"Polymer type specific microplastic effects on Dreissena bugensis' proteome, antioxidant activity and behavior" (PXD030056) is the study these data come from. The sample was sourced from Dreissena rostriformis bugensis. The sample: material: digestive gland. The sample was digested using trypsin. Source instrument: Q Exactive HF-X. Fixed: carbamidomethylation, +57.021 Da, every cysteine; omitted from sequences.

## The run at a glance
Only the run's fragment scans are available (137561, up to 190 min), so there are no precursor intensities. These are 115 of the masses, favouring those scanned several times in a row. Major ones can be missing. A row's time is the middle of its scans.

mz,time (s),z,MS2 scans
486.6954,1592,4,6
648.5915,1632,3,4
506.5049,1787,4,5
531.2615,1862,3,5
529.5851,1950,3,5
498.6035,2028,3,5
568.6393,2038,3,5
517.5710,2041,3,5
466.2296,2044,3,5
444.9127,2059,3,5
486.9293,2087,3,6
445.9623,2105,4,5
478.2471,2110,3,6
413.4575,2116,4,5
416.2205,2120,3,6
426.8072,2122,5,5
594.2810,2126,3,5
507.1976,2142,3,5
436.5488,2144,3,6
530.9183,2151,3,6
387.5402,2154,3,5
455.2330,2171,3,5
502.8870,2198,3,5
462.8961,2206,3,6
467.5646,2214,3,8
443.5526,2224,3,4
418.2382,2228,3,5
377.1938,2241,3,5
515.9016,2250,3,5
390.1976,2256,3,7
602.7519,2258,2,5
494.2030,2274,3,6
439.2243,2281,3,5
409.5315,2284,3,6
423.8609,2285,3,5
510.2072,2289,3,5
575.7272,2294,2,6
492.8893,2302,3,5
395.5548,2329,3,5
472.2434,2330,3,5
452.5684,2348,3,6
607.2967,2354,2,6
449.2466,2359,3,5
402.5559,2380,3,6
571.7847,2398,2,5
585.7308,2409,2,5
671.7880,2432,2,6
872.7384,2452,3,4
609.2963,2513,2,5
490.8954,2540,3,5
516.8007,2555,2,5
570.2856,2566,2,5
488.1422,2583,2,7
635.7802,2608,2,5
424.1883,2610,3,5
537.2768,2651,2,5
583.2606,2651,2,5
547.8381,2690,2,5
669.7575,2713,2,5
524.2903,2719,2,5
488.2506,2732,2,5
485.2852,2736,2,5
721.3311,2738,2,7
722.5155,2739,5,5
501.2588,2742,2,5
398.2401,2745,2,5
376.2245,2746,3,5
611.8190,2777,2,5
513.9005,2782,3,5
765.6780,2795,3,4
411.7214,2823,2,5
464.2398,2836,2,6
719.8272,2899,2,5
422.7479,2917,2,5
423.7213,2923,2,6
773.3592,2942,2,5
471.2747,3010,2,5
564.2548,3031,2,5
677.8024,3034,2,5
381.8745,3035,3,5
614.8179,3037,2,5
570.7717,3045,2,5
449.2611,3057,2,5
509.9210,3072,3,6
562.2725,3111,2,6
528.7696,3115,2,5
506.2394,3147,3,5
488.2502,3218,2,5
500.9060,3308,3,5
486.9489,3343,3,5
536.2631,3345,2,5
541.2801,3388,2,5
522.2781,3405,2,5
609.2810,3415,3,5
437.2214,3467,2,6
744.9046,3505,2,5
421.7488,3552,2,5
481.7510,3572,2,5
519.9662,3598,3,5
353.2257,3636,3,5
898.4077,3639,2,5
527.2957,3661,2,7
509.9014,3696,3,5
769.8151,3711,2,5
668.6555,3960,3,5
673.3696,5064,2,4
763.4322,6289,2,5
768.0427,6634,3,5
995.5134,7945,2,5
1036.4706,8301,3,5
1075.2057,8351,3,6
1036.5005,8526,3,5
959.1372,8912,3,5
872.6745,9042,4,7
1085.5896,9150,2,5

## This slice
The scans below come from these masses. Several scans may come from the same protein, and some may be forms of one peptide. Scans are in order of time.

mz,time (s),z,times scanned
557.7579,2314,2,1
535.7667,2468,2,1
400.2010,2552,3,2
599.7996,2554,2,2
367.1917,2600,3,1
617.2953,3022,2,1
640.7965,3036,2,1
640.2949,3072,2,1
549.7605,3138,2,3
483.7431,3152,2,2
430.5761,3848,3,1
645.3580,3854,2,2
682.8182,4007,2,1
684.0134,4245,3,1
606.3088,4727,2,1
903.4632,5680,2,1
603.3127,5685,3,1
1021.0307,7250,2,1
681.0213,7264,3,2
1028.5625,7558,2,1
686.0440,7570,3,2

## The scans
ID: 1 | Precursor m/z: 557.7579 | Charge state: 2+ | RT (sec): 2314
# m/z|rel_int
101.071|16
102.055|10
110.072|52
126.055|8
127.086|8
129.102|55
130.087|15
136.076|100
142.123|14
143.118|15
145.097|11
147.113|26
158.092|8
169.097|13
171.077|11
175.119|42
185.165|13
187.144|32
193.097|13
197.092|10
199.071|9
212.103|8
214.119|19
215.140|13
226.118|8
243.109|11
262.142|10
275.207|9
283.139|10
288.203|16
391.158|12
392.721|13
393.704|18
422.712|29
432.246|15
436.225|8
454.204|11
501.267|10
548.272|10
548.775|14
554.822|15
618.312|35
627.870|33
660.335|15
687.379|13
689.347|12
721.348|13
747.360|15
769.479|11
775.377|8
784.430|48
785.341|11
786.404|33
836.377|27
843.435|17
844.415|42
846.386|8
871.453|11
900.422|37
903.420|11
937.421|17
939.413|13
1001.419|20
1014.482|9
Interpreted peaks: immonium E at 102.055, y(1)-H2O at 129.102, y(1)-NH3 at 130.087, immonium Y at 136.076, y(1) at 147.113, a(2) at 187.144, b(2) at 215.140, y(5)++ at 283.139, y(4) at 436.225, y(5)-CH4SO at 501.267, y(7)-CH4SO at 721.348, y(7) at 785.341, y(8)-CH4SO at 836.377, y(9)-CH4SO at 937.421, y(9) at 1001.419
Putative IDs:
#1 ITDGYEM[Oxidation]AAK | 99%
Protein: T-complex protein 1 subunit epsilon (DPMN_078867, A0A9D3YRZ6, Dreissena polymorpha)

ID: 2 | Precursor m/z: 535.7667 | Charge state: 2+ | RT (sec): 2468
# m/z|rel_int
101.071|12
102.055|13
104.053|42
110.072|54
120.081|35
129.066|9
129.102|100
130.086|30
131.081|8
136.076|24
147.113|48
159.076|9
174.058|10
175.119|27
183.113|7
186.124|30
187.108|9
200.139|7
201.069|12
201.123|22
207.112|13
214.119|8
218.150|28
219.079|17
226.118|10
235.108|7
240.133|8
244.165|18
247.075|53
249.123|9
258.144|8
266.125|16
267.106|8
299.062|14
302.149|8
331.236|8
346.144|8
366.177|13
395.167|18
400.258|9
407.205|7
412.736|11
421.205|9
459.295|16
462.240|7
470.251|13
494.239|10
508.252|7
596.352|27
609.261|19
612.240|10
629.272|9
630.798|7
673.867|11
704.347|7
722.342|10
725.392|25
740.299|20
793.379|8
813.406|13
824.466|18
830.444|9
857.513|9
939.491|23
Interpreted peaks: immonium Q at 101.071, immonium E at 102.055, immonium M at 104.053, immonium H at 110.072, y(1)-H2O at 129.102, y(1)-NH3 at 130.086, y(1) at 147.113, y(2)-H2O at 200.139, y(2)-NH3 at 201.123, y(2) at 218.150, a(2) at 219.079, b(2) at 247.075, internal HQ at 266.125, y(3) at 331.236, b(3) at 346.144, internal VEH at 366.177, internal EHQ at 395.167, y(7)++ at 412.736, y(4) at 459.295, y(8)++ at 470.251, internal VEHQ at 494.239, internal EHQI at 508.252, y(5) at 596.352, b(5) at 612.240, y(6) at 725.392, b(6) at 740.299, y(7) at 824.466, y(8) at 939.491
Putative IDs:
#1 MDVEHQIAK | 99%
Protein: T-complex protein 1 subunit epsilon (DPMN_078867, A0A9D3YRZ6, Dreissena polymorpha)

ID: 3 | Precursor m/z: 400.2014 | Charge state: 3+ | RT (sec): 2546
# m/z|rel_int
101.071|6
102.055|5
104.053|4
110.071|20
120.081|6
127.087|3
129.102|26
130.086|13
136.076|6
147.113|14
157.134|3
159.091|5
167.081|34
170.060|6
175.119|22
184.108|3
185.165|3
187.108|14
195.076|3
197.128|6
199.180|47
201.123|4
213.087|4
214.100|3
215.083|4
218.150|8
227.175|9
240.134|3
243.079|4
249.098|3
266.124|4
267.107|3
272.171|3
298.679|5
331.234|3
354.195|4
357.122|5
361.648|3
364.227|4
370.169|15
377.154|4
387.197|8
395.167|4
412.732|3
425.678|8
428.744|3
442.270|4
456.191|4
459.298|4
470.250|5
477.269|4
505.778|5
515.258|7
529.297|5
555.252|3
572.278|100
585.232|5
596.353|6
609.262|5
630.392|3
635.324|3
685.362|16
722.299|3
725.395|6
Against scan 2, the neutral mass is about 128.06 Da heavier. The peaks in common include that scan's y(1), y(2), y(3), y(5), y(6), y(7)++ and y(8)++.
Interpreted peaks: a(1) at 101.071, immonium E at 102.055, immonium M at 104.053, immonium H at 110.071, y(1)-H2O at 129.102, y(1)-NH3 at 130.086, y(1) at 147.113, y(2)-NH3 at 201.123, y(2) at 218.150, b(2)-NH3 at 243.079, y(5)++ at 298.679, y(3) at 331.234, y(6)-H2O++ at 354.195, b(3)-H2O at 357.122, b(6)-H2O++ at 361.648, internal EHQ-H2O at 377.154, internal EHQ at 395.167, y(7)++ at 412.732, b(7)-H2O++ at 425.678, y(4)-NH3 at 442.270, b(4)-H2O at 456.191, y(8)++ at 470.250, b(5)-H2O at 585.232, y(5) at 596.353, b(6)-H2O at 722.299, y(6) at 725.395
Putative IDs:
#1 QMDVEHQIAK | 99%
Protein: T-complex protein 1 subunit epsilon (DPMN_078867, A0A9D3YRZ6, Dreissena polymorpha)

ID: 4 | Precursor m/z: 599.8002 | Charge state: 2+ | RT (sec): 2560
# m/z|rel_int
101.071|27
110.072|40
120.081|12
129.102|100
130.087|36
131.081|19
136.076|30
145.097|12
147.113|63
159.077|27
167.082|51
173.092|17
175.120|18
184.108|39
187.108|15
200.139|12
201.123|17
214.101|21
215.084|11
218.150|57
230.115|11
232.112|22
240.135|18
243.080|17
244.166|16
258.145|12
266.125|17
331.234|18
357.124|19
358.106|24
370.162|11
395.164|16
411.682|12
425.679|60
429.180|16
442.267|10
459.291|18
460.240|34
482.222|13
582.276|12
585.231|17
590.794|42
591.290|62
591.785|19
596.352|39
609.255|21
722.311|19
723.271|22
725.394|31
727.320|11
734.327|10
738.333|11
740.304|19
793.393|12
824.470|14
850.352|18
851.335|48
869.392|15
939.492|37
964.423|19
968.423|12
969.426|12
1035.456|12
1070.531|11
Same neutral mass as scan 3, at another charge and at about the same time. Shared peaks include scan 3's y(1), y(2), y(3), y(5) and y(6).
Interpreted peaks: a(1) at 101.071, immonium H at 110.072, y(1)-H2O at 129.102, y(1)-NH3 at 130.087, y(1) at 147.113, y(2)-H2O at 200.139, y(2)-NH3 at 201.123, y(2) at 218.150, a(2) at 232.112, b(2)-NH3 at 243.080, internal HQ at 266.125, y(3) at 331.234, b(3)-H2O at 357.124, b(3)-NH3 at 358.106, internal EHQ at 395.164, b(7)-H2O++ at 425.679, y(4)-NH3 at 442.267, y(4) at 459.291, b(8)-H2O++ at 482.222, b(5)-H2O at 585.231, prec-H2O++ at 590.794, prec-NH3++ at 591.290, y(5) at 596.352, b(6)-NH3 at 723.271, y(6) at 725.394, b(6) at 740.304, y(7) at 824.470, b(7)-H2O at 850.352, b(7)-NH3 at 851.335, y(8) at 939.492, b(8)-NH3 at 964.423, b(9)-NH3 at 1035.456, y(9) at 1070.531
Putative IDs:
#1 QMDVEHQIAK | 99%
Protein: T-complex protein 1 subunit epsilon (DPMN_078867, A0A9D3YRZ6, Dreissena polymorpha)

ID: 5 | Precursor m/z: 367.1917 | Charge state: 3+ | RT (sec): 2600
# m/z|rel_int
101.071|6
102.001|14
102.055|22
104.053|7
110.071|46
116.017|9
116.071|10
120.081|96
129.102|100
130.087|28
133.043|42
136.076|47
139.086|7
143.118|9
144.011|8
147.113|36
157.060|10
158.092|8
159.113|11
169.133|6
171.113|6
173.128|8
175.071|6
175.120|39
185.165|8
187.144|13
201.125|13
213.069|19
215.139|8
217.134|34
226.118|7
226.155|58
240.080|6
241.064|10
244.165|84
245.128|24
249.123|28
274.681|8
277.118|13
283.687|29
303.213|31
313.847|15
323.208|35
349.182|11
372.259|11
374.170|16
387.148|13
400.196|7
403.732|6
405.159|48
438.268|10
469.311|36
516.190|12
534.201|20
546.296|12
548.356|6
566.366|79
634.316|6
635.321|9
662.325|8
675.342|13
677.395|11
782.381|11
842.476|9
Interpreted peaks: immonium E at 102.055, immonium F at 120.081, y(1)-H2O at 129.102, y(1)-NH3 at 130.087, a(1) at 133.043, y(1) at 147.113, internal PF-CO at 217.134, y(2)-H2O at 226.155, b(2)-H2O at 240.080, y(2) at 244.165, internal PF at 245.128, internal FE-CO at 249.123, internal FE at 277.118, y(5)++ at 283.687, y(8)+++ at 313.847, internal PPK at 323.208, y(3) at 372.259, internal PFE at 374.170, b(3)-H2O at 387.148, b(3) at 405.159, y(4) at 469.311, b(4)-H2O at 516.190, b(4) at 534.201, y(5) at 566.366, y(6)-H2O at 677.395, y(7) at 842.476
Putative IDs:
#1 CPFEPPKPK | 99%
Protein: T-complex protein 1 subunit epsilon (DPMN_078867, A0A9D3YRZ6, Dreissena polymorpha)

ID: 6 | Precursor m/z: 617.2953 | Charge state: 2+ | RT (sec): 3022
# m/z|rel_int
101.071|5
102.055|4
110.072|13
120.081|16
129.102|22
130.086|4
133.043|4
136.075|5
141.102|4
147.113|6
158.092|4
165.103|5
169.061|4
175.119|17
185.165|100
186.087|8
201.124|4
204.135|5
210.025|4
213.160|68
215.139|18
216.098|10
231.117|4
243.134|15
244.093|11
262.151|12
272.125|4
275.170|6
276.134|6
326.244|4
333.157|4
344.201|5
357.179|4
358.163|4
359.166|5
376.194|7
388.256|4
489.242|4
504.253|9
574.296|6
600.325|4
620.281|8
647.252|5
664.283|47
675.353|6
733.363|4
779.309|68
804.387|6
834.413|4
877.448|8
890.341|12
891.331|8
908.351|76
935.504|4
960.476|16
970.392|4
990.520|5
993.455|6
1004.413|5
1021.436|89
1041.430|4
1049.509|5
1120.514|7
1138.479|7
Interpreted peaks: immonium Q at 101.071, immonium E at 102.055, immonium C(cam) at 133.043, y(1)-NH3 at 158.092, y(1) at 175.119, a(2) at 185.165, b(2) at 213.160, internal IE-CO at 215.139, internal IE at 243.134, y(2) at 262.151, b(3) at 326.244, internal IED at 358.163, y(3)-NH3 at 359.166, y(3) at 376.194, y(4) at 504.253, y(5)-NH3 at 647.252, y(5) at 664.283, y(6) at 779.309, y(7)-H2O at 890.341, y(7)-NH3 at 891.331, y(7) at 908.351, y(8)-NH3 at 1004.413, y(8) at 1021.436, y(9) at 1120.514
Putative IDs:
#1 LVIEDCQNSR | 99%
Protein: T-complex protein 1 subunit epsilon (DPMN_078867, A0A9D3YRZ6, Dreissena polymorpha)

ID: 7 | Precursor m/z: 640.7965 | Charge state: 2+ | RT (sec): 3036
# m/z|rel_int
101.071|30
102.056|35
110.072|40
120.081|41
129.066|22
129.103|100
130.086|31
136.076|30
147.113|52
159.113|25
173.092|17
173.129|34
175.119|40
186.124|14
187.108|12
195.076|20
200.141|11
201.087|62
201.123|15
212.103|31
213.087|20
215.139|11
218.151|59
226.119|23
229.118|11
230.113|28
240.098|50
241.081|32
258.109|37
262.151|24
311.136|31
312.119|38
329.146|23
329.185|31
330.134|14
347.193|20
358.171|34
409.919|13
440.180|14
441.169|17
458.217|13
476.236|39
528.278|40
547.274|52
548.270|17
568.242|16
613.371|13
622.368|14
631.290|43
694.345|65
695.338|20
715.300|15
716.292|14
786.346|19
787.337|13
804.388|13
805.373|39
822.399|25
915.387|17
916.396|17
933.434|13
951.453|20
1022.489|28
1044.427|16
Interpreted peaks: immonium Q at 101.071, a(1) at 102.056, y(1)-H2O at 129.103, y(1)-NH3 at 130.086, y(1) at 147.113, y(2)-H2O at 200.141, y(2)-NH3 at 201.123, y(2) at 218.151, a(2) at 230.113, b(2)-H2O at 240.098, b(2)-NH3 at 241.081, b(2) at 258.109, b(3)-H2O at 311.136, b(3)-NH3 at 312.119, b(3) at 329.146, y(3)-H2O at 329.185, y(3) at 347.193, y(4) at 476.236, prec-H2O++ at 631.290, b(7)-H2O at 786.346, b(7)-NH3 at 787.337, b(8)-H2O at 915.387, b(8)-H2O isotope at 916.396, y(8)-H2O at 933.434, y(8) at 951.453, y(9) at 1022.489, b(9)-H2O at 1044.427
Putative IDs:
#1 EQAKM[Oxidation]AEEEAK picked at isotope +1 | 98%
Protein: Uncharacterized protein (DPMN_071342, A0A9D3Z6S3, Dreissena polymorpha)

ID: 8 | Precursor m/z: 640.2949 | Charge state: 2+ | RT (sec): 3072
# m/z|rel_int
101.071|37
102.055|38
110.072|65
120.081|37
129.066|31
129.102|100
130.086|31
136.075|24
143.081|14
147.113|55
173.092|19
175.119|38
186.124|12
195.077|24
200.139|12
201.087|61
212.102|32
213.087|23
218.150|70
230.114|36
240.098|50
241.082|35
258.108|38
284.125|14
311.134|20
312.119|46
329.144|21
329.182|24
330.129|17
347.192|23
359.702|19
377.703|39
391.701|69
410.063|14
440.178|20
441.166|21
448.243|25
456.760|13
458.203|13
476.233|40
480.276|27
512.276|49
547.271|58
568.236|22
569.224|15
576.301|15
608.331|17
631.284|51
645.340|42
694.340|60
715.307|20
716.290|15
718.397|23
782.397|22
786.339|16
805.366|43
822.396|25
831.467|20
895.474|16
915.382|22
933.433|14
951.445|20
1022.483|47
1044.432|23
Interpreted peaks: immonium Q at 101.071, a(1) at 102.055, y(1)-H2O at 129.102, y(1)-NH3 at 130.086, y(1) at 147.113, y(2)-H2O at 200.139, y(2) at 218.150, a(2) at 230.114, b(2)-H2O at 240.098, b(2)-NH3 at 241.082, b(2) at 258.108, b(3)-H2O at 311.134, b(3)-NH3 at 312.119, b(3) at 329.144, y(3)-H2O at 329.182, internal AEE at 330.129, y(3) at 347.192, y(4) at 476.233, prec-H2O++ at 631.284, b(7)-H2O at 786.339, b(8)-H2O at 915.382, y(8)-H2O at 933.433, y(8) at 951.445, y(9) at 1022.483, b(9)-H2O at 1044.432
Putative IDs:
#1 EQAKM[Oxidation]AEEEAK | 98%
Protein: Uncharacterized protein (DPMN_071342, A0A9D3Z6S3, Dreissena polymorpha)

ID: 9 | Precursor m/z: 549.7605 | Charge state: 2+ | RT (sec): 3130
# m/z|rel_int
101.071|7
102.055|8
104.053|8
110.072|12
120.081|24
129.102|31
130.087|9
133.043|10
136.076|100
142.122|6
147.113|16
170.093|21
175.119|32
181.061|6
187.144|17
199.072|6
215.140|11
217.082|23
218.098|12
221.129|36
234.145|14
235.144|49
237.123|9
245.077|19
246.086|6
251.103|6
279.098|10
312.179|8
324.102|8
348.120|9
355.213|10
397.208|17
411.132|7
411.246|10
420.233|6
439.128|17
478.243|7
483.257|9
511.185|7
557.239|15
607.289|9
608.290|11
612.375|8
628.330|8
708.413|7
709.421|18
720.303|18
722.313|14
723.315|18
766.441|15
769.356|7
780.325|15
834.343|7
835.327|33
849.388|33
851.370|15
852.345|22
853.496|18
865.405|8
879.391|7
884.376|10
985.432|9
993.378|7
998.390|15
Compared with scan 1, the neutral mass is about 15.99 Da lighter. Recurring here: that scan's b(2) and y(1). Shifted by that mass: scan 1's y(4) to 420.233, y(7) to 769.356, y(9) to 985.432.
Interpreted peaks: immonium E at 102.055, immonium M at 104.053, y(1)-H2O at 129.102, y(1)-NH3 at 130.087, immonium Y at 136.076, y(1) at 147.113, a(2) at 187.144, b(2) at 215.140, y(4) at 420.233, y(7) at 769.356, y(8) at 884.376, y(9) at 985.432
Putative IDs:
#1 ITDGYEMAAK | 99%
Protein: T-complex protein 1 subunit epsilon (DPMN_078867, A0A9D3YRZ6, Dreissena polymorpha)
Probable co-eluting peptide: VYDYCYSK/2 at m/z 549.23, with y(2) at 234.145, y(3) at 397.208, y(4) at 557.239, y(5) at 720.303, y(6) at 835.327, y(7) at 998.390

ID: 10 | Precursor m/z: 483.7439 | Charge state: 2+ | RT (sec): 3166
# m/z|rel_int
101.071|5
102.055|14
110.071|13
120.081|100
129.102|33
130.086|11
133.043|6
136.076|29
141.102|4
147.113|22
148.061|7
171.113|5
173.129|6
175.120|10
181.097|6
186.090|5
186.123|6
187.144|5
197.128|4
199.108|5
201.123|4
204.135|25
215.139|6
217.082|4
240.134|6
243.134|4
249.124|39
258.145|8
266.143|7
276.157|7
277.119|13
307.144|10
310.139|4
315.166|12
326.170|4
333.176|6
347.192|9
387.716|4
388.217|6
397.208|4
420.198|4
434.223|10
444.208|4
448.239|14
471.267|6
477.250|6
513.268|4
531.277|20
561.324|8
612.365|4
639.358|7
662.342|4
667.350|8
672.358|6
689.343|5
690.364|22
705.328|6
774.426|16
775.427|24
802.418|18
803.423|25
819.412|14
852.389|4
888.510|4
Interpreted peaks: immonium E at 102.055, immonium F at 120.081, y(1)-H2O at 129.102, y(1)-NH3 at 130.086, y(1) at 147.113, a(2) at 249.124, y(2)-H2O at 258.145, y(2) at 276.157, b(2) at 277.119, y(3) at 347.192, y(4) at 448.239, y(5) at 561.324, y(6)-H2O at 672.358, y(6) at 690.364, y(7) at 819.412
Putative IDs:
#1 FEELTAEK | 99%
Protein: T-complex protein 1 subunit epsilon (DPMN_078867, A0A9D3YRZ6, Dreissena polymorpha)
Probable co-eluting peptide: LSNRPAYLPTEGK/3 at m/z 482.60, with b(2) at 201.123, y(2) at 204.135, b(3) at 315.166, y(3) at 333.176, y(4) at 434.223, b(4) at 471.267, y(5) at 531.277, b(6) at 639.358, b(7) at 802.418

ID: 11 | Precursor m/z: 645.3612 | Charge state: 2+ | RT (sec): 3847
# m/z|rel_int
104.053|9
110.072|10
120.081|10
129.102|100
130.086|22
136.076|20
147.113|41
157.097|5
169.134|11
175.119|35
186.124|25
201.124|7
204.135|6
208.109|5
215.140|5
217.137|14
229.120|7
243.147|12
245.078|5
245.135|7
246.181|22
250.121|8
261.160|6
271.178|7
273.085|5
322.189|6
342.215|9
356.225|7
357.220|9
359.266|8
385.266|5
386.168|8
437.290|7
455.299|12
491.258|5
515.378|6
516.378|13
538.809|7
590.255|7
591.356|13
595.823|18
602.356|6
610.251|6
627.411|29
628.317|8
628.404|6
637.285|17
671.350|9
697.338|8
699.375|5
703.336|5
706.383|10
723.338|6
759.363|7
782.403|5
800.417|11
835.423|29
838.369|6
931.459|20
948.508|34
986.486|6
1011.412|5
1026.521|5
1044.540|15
Interpreted peaks: immonium M at 104.053, a(2) at 129.102, y(1)-NH3 at 130.086, y(1) at 147.113, b(2) at 157.097, a(3) at 186.124, internal ML-CO at 217.137, internal GGK at 243.147, internal ED at 245.078, internal ML at 245.135, y(2) at 246.181, b(4) at 342.215, y(3) at 359.266, b(5)-H2O at 437.290, b(5) at 455.299, y(9)++ at 538.809, y(5) at 591.356, y(11)++ at 595.823, b(7) at 699.375, y(6) at 706.383, b(8)-H2O at 782.403, b(8) at 800.417, y(7) at 835.423, b(9) at 931.459, y(8) at 948.508, b(10)-H2O at 1026.521, b(10) at 1044.540
Putative IDs:
#1 VGGKLEDTMLVK | 99%
Protein: T-complex protein 1 subunit epsilon (DPMN_078867, A0A9D3YRZ6, Dreissena polymorpha)

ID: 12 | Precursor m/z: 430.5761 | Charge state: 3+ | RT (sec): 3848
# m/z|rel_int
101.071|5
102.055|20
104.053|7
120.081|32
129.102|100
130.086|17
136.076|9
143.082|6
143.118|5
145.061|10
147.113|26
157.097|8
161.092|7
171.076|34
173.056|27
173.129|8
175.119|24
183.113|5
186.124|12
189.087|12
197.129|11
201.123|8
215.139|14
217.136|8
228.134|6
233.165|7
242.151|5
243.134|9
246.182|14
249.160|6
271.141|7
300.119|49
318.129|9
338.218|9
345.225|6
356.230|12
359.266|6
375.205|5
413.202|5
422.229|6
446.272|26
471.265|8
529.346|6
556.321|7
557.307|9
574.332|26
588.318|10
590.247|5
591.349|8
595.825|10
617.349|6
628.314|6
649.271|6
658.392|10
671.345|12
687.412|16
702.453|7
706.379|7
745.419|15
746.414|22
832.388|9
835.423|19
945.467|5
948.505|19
The same neutral mass as scan 11, in a different charge state and at about the same time. Recurring here: scan 11's y(1), y(2), y(3), y(5), y(6), y(7), y(8) and y(11)++.
Interpreted peaks: immonium E at 102.055, immonium M at 104.053, a(2) at 129.102, y(1)-NH3 at 130.086, y(1) at 147.113, b(2) at 157.097, a(3) at 186.124, y(2) at 246.182, internal GGKL at 356.230, y(3) at 359.266, y(5)-NH3 at 574.332, y(5) at 591.349, y(11)++ at 595.825, y(6) at 706.379, y(7) at 835.423, y(8) at 948.505
Putative IDs:
#1 VGGKLEDTMLVK | 99%
Protein: T-complex protein 1 subunit epsilon (DPMN_078867, A0A9D3YRZ6, Dreissena polymorpha)

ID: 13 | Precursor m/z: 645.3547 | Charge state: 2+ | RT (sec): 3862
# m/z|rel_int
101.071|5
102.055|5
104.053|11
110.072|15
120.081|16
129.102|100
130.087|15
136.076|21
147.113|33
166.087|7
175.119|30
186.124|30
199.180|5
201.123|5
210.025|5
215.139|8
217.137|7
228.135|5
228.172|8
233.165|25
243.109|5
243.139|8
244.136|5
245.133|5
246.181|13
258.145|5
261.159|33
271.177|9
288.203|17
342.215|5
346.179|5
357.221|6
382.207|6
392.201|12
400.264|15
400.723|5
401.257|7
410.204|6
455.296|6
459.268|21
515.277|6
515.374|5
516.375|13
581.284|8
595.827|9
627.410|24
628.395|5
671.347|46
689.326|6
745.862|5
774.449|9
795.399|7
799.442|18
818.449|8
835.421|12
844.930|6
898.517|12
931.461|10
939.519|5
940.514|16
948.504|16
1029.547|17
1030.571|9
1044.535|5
Same neutral mass as scan 12, at another charge and at about the same time. Shared peaks include scan 12's y(1), y(2), y(7), y(8) and y(11)++.
Interpreted peaks: immonium E at 102.055, immonium M at 104.053, a(2) at 129.102, y(1)-NH3 at 130.087, y(1) at 147.113, a(3) at 186.124, y(2)-H2O at 228.172, y(2) at 246.181, b(4) at 342.215, internal TML at 346.179, b(8)-NH3++ at 392.201, b(5) at 455.296, y(11)++ at 595.827, y(7) at 835.421, b(9) at 931.461, y(8) at 948.504, b(10) at 1044.535
Putative IDs:
#1 VGGKLEDTMLVK | 90%
Protein: T-complex protein 1 subunit epsilon (DPMN_078867, A0A9D3YRZ6, Dreissena polymorpha)

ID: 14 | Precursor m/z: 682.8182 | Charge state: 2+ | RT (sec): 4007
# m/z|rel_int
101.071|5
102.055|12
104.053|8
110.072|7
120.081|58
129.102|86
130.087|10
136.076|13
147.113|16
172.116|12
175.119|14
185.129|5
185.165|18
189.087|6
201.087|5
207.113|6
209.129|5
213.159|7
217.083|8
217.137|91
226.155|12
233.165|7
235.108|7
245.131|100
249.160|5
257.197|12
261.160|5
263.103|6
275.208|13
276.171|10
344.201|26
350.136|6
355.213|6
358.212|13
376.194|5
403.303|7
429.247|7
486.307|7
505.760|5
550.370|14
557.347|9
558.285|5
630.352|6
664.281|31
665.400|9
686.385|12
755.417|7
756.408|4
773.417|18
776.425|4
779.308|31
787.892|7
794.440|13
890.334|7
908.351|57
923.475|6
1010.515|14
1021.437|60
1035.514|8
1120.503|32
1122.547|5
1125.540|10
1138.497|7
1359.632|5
Relative to scan 6, the neutral mass is about 131.05 Da heavier. Shared peaks include that scan's y(1), y(3), y(5), y(6), y(7), y(8) and y(9). Moved by the same mass: that scan's b(2) to 344.201 (b(3) here).
Interpreted peaks: immonium Q at 101.071, immonium E at 102.055, immonium M at 104.053, y(1) at 175.119, internal LV-CO at 185.165, internal LV at 213.159, a(2) at 217.137, b(2) at 245.131, b(3) at 344.201, y(3) at 376.194, y(5) at 664.281, y(6) at 779.308, y(7)-H2O at 890.334, y(7) at 908.351, y(8) at 1021.437, y(9) at 1120.503
Putative IDs:
#1 MLVIEDCQNSR | 99%
Protein: T-complex protein 1 subunit epsilon (DPMN_078867, A0A9D3YRZ6, Dreissena polymorpha)

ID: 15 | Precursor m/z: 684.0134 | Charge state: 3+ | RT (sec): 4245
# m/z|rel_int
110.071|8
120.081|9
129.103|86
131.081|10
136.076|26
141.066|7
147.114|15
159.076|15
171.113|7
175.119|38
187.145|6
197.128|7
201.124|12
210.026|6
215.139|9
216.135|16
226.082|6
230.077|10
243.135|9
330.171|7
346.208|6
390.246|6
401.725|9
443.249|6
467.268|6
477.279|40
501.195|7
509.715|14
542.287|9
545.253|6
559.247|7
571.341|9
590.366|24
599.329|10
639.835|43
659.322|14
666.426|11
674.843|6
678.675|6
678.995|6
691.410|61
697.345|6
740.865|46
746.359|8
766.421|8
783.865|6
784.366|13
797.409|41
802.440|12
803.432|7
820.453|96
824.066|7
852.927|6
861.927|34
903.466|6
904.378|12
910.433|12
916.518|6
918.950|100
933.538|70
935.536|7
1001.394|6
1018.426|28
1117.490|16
Interpreted peaks: a(2) at 131.081, b(2)-H2O at 141.066, b(2) at 159.076, y(1) at 175.119, internal TL-CO at 187.145, internal TL-H2O at 197.128, internal LS at 201.124, internal TL at 215.139, internal SK at 216.135, internal ND at 230.077, internal LE at 243.135, y(6)++ at 346.208, y(3) at 390.246, y(7)-H2O++ at 401.725, internal VLET at 443.249, y(8)++ at 467.268, y(4) at 477.279, b(9)-NH3++ at 501.195, b(9)++ at 509.715, b(10)++ at 559.247, y(5) at 590.366, y(6) at 691.410, y(13)++ at 766.421, y(7)-H2O at 802.440, y(7)-NH3 at 803.432, y(7) at 820.453, b(8) at 904.378, y(8)-NH3 at 916.518, y(8) at 933.538, b(9)-NH3 at 1001.394, b(9) at 1018.426, b(10) at 1117.490
Putative IDs:
#1 GTNDMKEQNVLETLSSKR | 99%
Protein: T-complex protein 1 subunit epsilon (DPMN_078867, A0A9D3YRZ6, Dreissena polymorpha)

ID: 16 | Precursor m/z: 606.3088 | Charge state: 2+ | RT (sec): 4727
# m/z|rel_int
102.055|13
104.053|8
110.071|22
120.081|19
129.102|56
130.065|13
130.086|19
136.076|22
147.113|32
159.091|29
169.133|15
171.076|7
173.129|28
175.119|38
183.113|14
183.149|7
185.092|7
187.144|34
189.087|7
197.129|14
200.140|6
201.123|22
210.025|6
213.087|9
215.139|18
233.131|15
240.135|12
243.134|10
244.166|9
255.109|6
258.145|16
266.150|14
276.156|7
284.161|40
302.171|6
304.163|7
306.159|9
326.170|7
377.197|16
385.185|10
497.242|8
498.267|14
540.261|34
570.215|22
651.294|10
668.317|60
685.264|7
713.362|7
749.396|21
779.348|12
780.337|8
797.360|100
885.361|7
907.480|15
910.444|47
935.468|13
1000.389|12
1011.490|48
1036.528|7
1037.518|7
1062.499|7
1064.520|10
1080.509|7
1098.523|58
Interpreted peaks: immonium E at 102.055, immonium M at 104.053, immonium Y at 136.076, internal ST-H2O at 171.076, a(2) at 173.129, y(1) at 175.119, b(2)-H2O at 183.113, internal TL-CO at 187.144, internal ST at 189.087, internal TL-H2O at 197.129, b(2) at 201.123, internal TL at 215.139, internal LE at 243.134, b(3)-H2O at 284.161, b(3) at 302.171, y(2) at 306.159, y(3) at 377.197, y(8)-H2O++ at 497.242, y(4) at 540.261, y(5)-NH3 at 651.294, y(5) at 668.317, y(6)-H2O at 779.348, y(6)-NH3 at 780.337, y(6) at 797.360, y(7) at 910.444, y(8) at 1011.490, y(9)-H2O at 1080.509, y(9) at 1098.523
Putative IDs:
#1 ISTLEQYAMR | 99%
Protein: T-complex protein 1 subunit epsilon (DPMN_078867, A0A9D3YRZ6, Dreissena polymorpha)

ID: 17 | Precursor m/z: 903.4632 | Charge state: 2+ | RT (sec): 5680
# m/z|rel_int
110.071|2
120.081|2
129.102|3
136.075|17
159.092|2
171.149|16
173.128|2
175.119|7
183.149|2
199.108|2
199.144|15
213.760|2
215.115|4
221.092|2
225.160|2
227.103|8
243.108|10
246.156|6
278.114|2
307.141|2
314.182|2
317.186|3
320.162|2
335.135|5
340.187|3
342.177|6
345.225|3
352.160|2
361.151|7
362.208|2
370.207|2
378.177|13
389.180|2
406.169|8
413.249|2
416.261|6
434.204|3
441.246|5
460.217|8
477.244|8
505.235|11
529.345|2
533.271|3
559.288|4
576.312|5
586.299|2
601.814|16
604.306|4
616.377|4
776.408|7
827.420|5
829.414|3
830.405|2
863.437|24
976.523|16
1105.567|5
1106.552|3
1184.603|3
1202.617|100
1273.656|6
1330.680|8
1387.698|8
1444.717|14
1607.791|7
Interpreted peaks: immonium Y at 136.075, a(2) at 171.149, y(1) at 175.119, internal PE-CO at 199.108, b(2) at 199.144, internal YG at 221.092, internal PE at 227.103, internal GGGA at 243.108, y(2) at 246.156, internal YGG at 278.114, internal VYG at 320.162, internal YGGG at 335.135, internal PEI at 340.187, y(3) at 345.225, b(3) at 362.208, y(4) at 416.261, y(5) at 529.345, b(6) at 533.271, a(7) at 576.312, b(7)-H2O at 586.299, y(11)++ at 601.814, b(7) at 604.306, y(6) at 616.377, y(7) at 776.408, b(9) at 830.405, y(8) at 863.437, y(9) at 976.523, y(10) at 1105.567, y(11)-H2O at 1184.603, y(11) at 1202.617, y(12) at 1273.656, y(13) at 1330.680, y(14) at 1387.698, y(15) at 1444.717, y(16) at 1607.791
Putative IDs:
#1 VVYGGGAPEISCSLAVAR | 99%
Protein: T-complex protein 1 subunit epsilon (DPMN_078867, A0A9D3YRZ6, Dreissena polymorpha)

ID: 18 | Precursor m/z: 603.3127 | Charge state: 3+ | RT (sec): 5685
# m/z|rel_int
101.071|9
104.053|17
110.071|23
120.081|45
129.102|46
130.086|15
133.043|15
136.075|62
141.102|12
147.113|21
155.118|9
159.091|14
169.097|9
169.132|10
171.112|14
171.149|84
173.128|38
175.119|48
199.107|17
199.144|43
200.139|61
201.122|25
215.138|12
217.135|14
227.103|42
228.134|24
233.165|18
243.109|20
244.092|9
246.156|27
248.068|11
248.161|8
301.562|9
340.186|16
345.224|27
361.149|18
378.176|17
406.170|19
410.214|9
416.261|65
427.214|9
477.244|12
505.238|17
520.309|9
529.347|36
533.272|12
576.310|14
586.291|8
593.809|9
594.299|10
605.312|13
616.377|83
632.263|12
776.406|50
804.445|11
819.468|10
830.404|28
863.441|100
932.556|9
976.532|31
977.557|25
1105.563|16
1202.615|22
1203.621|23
Interpreted peaks: immonium C(cam) at 133.043, immonium Y at 136.075, internal AP-CO at 141.102, internal AP at 169.097, internal AV at 171.112, a(2) at 171.149, internal IS-CO at 173.128, y(1) at 175.119, internal PE-CO at 199.107, b(2) at 199.144, internal IS at 201.122, internal PE at 227.103, internal GGGA at 243.109, y(2) at 246.156, internal SC at 248.068, internal PEI at 340.186, y(3) at 345.224, y(4) at 416.261, y(5) at 529.347, b(6) at 533.272, y(6) at 616.377, y(7) at 776.406, b(9) at 830.404, y(8) at 863.441, y(9) at 976.532, y(10) at 1105.563, y(11) at 1202.615, y(11) isotope at 1203.621
Putative IDs:
#1 VVYGGGAPEISCSLAVAR picked at isotope +2 | 99%
Protein: T-complex protein 1 subunit epsilon (DPMN_078867, A0A9D3YRZ6, Dreissena polymorpha)

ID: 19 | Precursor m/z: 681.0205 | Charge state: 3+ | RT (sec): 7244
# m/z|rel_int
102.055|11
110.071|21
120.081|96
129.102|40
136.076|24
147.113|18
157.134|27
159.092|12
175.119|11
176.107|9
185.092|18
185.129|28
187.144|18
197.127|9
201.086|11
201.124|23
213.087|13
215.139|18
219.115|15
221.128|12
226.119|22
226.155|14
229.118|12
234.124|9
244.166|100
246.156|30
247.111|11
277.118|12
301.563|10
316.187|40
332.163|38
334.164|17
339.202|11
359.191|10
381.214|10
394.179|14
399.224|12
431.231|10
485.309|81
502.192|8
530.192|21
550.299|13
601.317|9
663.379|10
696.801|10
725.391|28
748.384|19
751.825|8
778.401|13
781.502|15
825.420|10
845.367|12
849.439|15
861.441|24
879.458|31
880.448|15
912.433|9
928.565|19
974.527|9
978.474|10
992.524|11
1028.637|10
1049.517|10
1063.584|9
Interpreted peaks: immonium E at 102.055, immonium H at 110.071, immonium F at 120.081, y(1)-H2O at 129.102, y(1) at 147.113, y(2)-H2O at 226.155, y(2) at 244.166, y(3) at 359.191, b(8)-H2O++ at 431.231, b(5) at 550.299, y(5) at 601.317, b(6) at 663.379, y(6) at 748.384, b(7) at 778.401, y(7) at 849.439, b(8)-H2O at 861.441, b(8) at 879.458, b(9)-H2O at 974.527, y(8) at 978.474, b(9) at 992.524, y(9) at 1049.517, b(10) at 1063.584
Putative IDs:
#1 VAVE[Methyl]HLDTIAETFEIDPK | 35%
Protein: T-complex protein 1 subunit epsilon (DPMN_078867, A0A9D3YRZ6, Dreissena polymorpha), if the peptide is right

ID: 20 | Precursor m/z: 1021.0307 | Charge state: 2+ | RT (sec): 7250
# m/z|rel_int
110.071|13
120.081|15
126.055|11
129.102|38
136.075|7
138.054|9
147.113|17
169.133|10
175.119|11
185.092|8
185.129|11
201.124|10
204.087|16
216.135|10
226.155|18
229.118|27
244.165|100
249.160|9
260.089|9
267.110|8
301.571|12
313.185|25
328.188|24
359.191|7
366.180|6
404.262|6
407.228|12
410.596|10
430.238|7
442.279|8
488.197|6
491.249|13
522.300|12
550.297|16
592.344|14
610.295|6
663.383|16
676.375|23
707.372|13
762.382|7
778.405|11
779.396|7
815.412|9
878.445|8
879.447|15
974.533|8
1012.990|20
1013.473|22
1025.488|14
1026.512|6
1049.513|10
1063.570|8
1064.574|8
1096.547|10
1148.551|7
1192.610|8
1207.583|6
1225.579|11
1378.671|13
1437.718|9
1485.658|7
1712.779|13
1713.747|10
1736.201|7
Interpreted peaks: immonium H at 110.071, immonium F at 120.081, y(1)-H2O at 129.102, y(1) at 147.113, y(2)-H2O at 226.155, y(2) at 244.165, y(3) at 359.191, internal TFEI at 491.249, a(5) at 522.300, b(5) at 550.297, b(6) at 663.383, b(7) at 778.405, b(8) at 879.447, b(9)-H2O at 974.533, y(9) at 1049.513, b(10) at 1063.570, b(10) isotope at 1064.574, b(11) at 1192.610, y(12) at 1378.671
Putative IDs:
#1 VAVE[Methyl]HLDTIAETFEIDPK | 65%
Protein: T-complex protein 1 subunit epsilon (DPMN_078867, A0A9D3YRZ6, Dreissena polymorpha), if the peptide is right

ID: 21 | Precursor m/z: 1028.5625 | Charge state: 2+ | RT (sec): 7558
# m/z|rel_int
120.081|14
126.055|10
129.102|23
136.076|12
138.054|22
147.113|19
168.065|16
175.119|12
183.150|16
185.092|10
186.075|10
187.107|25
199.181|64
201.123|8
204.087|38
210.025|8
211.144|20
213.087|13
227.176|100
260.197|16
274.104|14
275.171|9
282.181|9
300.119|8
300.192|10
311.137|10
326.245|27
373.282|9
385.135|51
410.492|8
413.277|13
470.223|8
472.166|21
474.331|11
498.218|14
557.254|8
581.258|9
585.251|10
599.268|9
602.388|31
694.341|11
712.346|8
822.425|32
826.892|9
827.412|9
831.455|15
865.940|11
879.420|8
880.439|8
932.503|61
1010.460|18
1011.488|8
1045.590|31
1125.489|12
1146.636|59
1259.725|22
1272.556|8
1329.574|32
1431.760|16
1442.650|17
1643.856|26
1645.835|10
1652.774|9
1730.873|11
Interpreted peaks: y(1)-H2O at 129.102, y(1) at 147.113, internal SP at 185.092, internal VS at 187.107, a(2) at 199.181, internal PD at 213.087, b(2) at 227.176, y(2) at 260.197, internal LVS-H2O at 282.181, internal SPD at 300.119, internal LVS at 300.192, b(3) at 326.245, y(3) at 373.282, internal PDGD at 385.135, b(4) at 413.277, y(4) at 474.331, internal PDGDI at 498.218, internal PDGDIT at 599.268, y(6) at 602.388, y(16)++ at 822.425, y(8) at 831.455, y(17)++ at 865.940, y(9) at 932.503, y(10) at 1045.590, y(11) at 1146.636, y(12) at 1259.725, y(14) at 1431.760, y(16) at 1643.856, y(17) at 1730.873
Putative IDs:
#1 LLVSPDGDITITNDGATILK | 99%
Protein: T-complex protein 1 subunit epsilon (DPMN_078867, A0A9D3YRZ6, Dreissena polymorpha)

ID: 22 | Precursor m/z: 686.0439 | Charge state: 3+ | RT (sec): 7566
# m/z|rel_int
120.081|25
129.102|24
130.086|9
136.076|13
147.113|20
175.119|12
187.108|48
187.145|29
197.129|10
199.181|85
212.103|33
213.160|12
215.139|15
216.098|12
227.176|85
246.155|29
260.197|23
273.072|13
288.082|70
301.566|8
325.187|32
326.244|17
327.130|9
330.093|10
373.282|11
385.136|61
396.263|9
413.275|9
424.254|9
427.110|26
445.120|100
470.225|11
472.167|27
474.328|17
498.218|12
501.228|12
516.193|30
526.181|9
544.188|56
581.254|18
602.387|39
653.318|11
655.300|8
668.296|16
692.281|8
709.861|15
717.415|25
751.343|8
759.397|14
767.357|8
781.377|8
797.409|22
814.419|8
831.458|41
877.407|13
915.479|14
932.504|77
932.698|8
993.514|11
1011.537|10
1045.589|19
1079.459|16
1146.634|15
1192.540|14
Same neutral mass as scan 21, in a different charge state and at about the same time. Recurring here: scan 21's y(2), y(3), y(4), y(6), y(8), y(9), y(10) and y(11).
Interpreted peaks: y(1)-H2O at 129.102, y(1)-NH3 at 130.086, y(1) at 147.113, y(3)++ at 187.145, a(2) at 199.181, b(2) at 227.176, y(2) at 260.197, internal DGD at 288.082, b(3) at 326.244, y(3) at 373.282, internal PDGD at 385.136, b(4) at 413.275, y(4) at 474.328, internal PDGDI at 498.218, y(6) at 602.387, y(7) at 717.415, b(8) at 797.409, y(8) at 831.458, y(18)++ at 915.479, y(9) at 932.504, b(10) at 1011.537, y(10) at 1045.589, y(11) at 1146.634
Putative IDs:
#1 LLVSPDGDITITNDGATILK | 99%
Protein: T-complex protein 1 subunit epsilon (DPMN_078867, A0A9D3YRZ6, Dreissena polymorpha)

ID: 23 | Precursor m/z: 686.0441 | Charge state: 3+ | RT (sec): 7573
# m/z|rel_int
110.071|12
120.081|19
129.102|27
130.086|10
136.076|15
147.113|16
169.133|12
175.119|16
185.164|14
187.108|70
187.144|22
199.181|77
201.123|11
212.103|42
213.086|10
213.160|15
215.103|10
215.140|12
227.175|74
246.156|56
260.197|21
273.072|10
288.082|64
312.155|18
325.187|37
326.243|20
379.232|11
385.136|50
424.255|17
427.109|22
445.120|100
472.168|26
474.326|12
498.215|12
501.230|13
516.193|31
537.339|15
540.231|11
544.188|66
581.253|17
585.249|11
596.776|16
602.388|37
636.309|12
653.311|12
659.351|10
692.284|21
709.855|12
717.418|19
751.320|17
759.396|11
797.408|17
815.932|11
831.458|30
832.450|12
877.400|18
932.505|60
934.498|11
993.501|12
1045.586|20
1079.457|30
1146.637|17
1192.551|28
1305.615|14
Same neutral mass as scan 21, at another charge and at about the same time. Recurring here: scan 21's y(1), y(2), y(4), y(6), y(8), y(9), y(10) and y(11).
Interpreted peaks: y(1)-H2O at 129.102, y(1)-NH3 at 130.086, y(1) at 147.113, y(3)++ at 187.144, a(2) at 199.181, b(2) at 227.175, y(2) at 260.197, internal DGD at 288.082, b(3) at 326.243, internal PDGD at 385.136, y(4) at 474.326, y(6) at 602.388, y(7) at 717.418, b(8) at 797.408, y(8) at 831.458, y(9) at 932.505, y(10) at 1045.586, y(11) at 1146.637
Putative IDs:
#1 LLVSPDGDITITNDGATILK | 99%
Protein: T-complex protein 1 subunit epsilon (DPMN_078867, A0A9D3YRZ6, Dreissena polymorpha)

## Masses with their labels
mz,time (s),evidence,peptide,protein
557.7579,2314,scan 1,ITDGYEM[Oxidation]AAK,T-complex protein 1 subunit epsilon (A0A9D3YRZ6)
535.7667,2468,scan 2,MDVEHQIAK,T-complex protein 1 subunit epsilon (A0A9D3YRZ6)
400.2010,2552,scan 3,QMDVEHQIAK,T-complex protein 1 subunit epsilon (A0A9D3YRZ6)
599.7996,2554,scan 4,QMDVEHQIAK,T-complex protein 1 subunit epsilon (A0A9D3YRZ6)
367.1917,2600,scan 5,CPFEPPKPK,T-complex protein 1 subunit epsilon (A0A9D3YRZ6)
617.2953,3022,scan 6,LVIEDCQNSR,T-complex protein 1 subunit epsilon (A0A9D3YRZ6)
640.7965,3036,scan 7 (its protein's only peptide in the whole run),EQAKM[Oxidation]AEEEAK picked at isotope +1,Uncharacterized protein (A0A9D3Z6S3) (rests on one peptide)
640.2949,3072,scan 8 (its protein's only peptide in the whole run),EQAKM[Oxidation]AEEEAK,Uncharacterized protein (A0A9D3Z6S3) (rests on one peptide)
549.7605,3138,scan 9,ITDGYEMAAK,T-complex protein 1 subunit epsilon (A0A9D3YRZ6)
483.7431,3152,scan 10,FEELTAEK,T-complex protein 1 subunit epsilon (A0A9D3YRZ6)
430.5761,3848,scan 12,VGGKLEDTMLVK,T-complex protein 1 subunit epsilon (A0A9D3YRZ6)
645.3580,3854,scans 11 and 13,VGGKLEDTMLVK,T-complex protein 1 subunit epsilon (A0A9D3YRZ6)
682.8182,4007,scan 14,MLVIEDCQNSR,T-complex protein 1 subunit epsilon (A0A9D3YRZ6)
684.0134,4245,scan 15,GTNDMKEQNVLETLSSKR,T-complex protein 1 subunit epsilon (A0A9D3YRZ6)
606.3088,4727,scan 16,ISTLEQYAMR,T-complex protein 1 subunit epsilon (A0A9D3YRZ6)
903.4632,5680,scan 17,VVYGGGAPEISCSLAVAR,T-complex protein 1 subunit epsilon (A0A9D3YRZ6)
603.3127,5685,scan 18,VVYGGGAPEISCSLAVAR picked at isotope +2,T-complex protein 1 subunit epsilon (A0A9D3YRZ6)
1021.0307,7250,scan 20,VAVE[Methyl]HLDTIAETFEIDPK (uncertain),"T-complex protein 1 subunit epsilon (A0A9D3YRZ6), if the peptide is right"
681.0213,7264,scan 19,VAVE[Methyl]HLDTIAETFEIDPK (only a guess),"T-complex protein 1 subunit epsilon (A0A9D3YRZ6), if the peptide is right"
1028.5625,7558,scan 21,LLVSPDGDITITNDGATILK,T-complex protein 1 subunit epsilon (A0A9D3YRZ6)
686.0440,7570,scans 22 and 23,LLVSPDGDITITNDGATILK,T-complex protein 1 subunit epsilon (A0A9D3YRZ6)

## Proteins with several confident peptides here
- Scans 1, 2, 3, 4, 5, 6, 9, 10, 11, 12, 13, 14, 15, 16, 17, 18, 21, 22 and 23: 12 peptides of T-complex protein 1 subunit epsilon (DPMN_078867, A0A9D3YRZ6, Dreissena polymorpha). These scans cover residues 60-89, 133-142, 215-226, 253-261, 345-352, 371-381, 418-435, 440-449 and 497-514 of its 541 residues. Scans 19 and 20 may belong here too.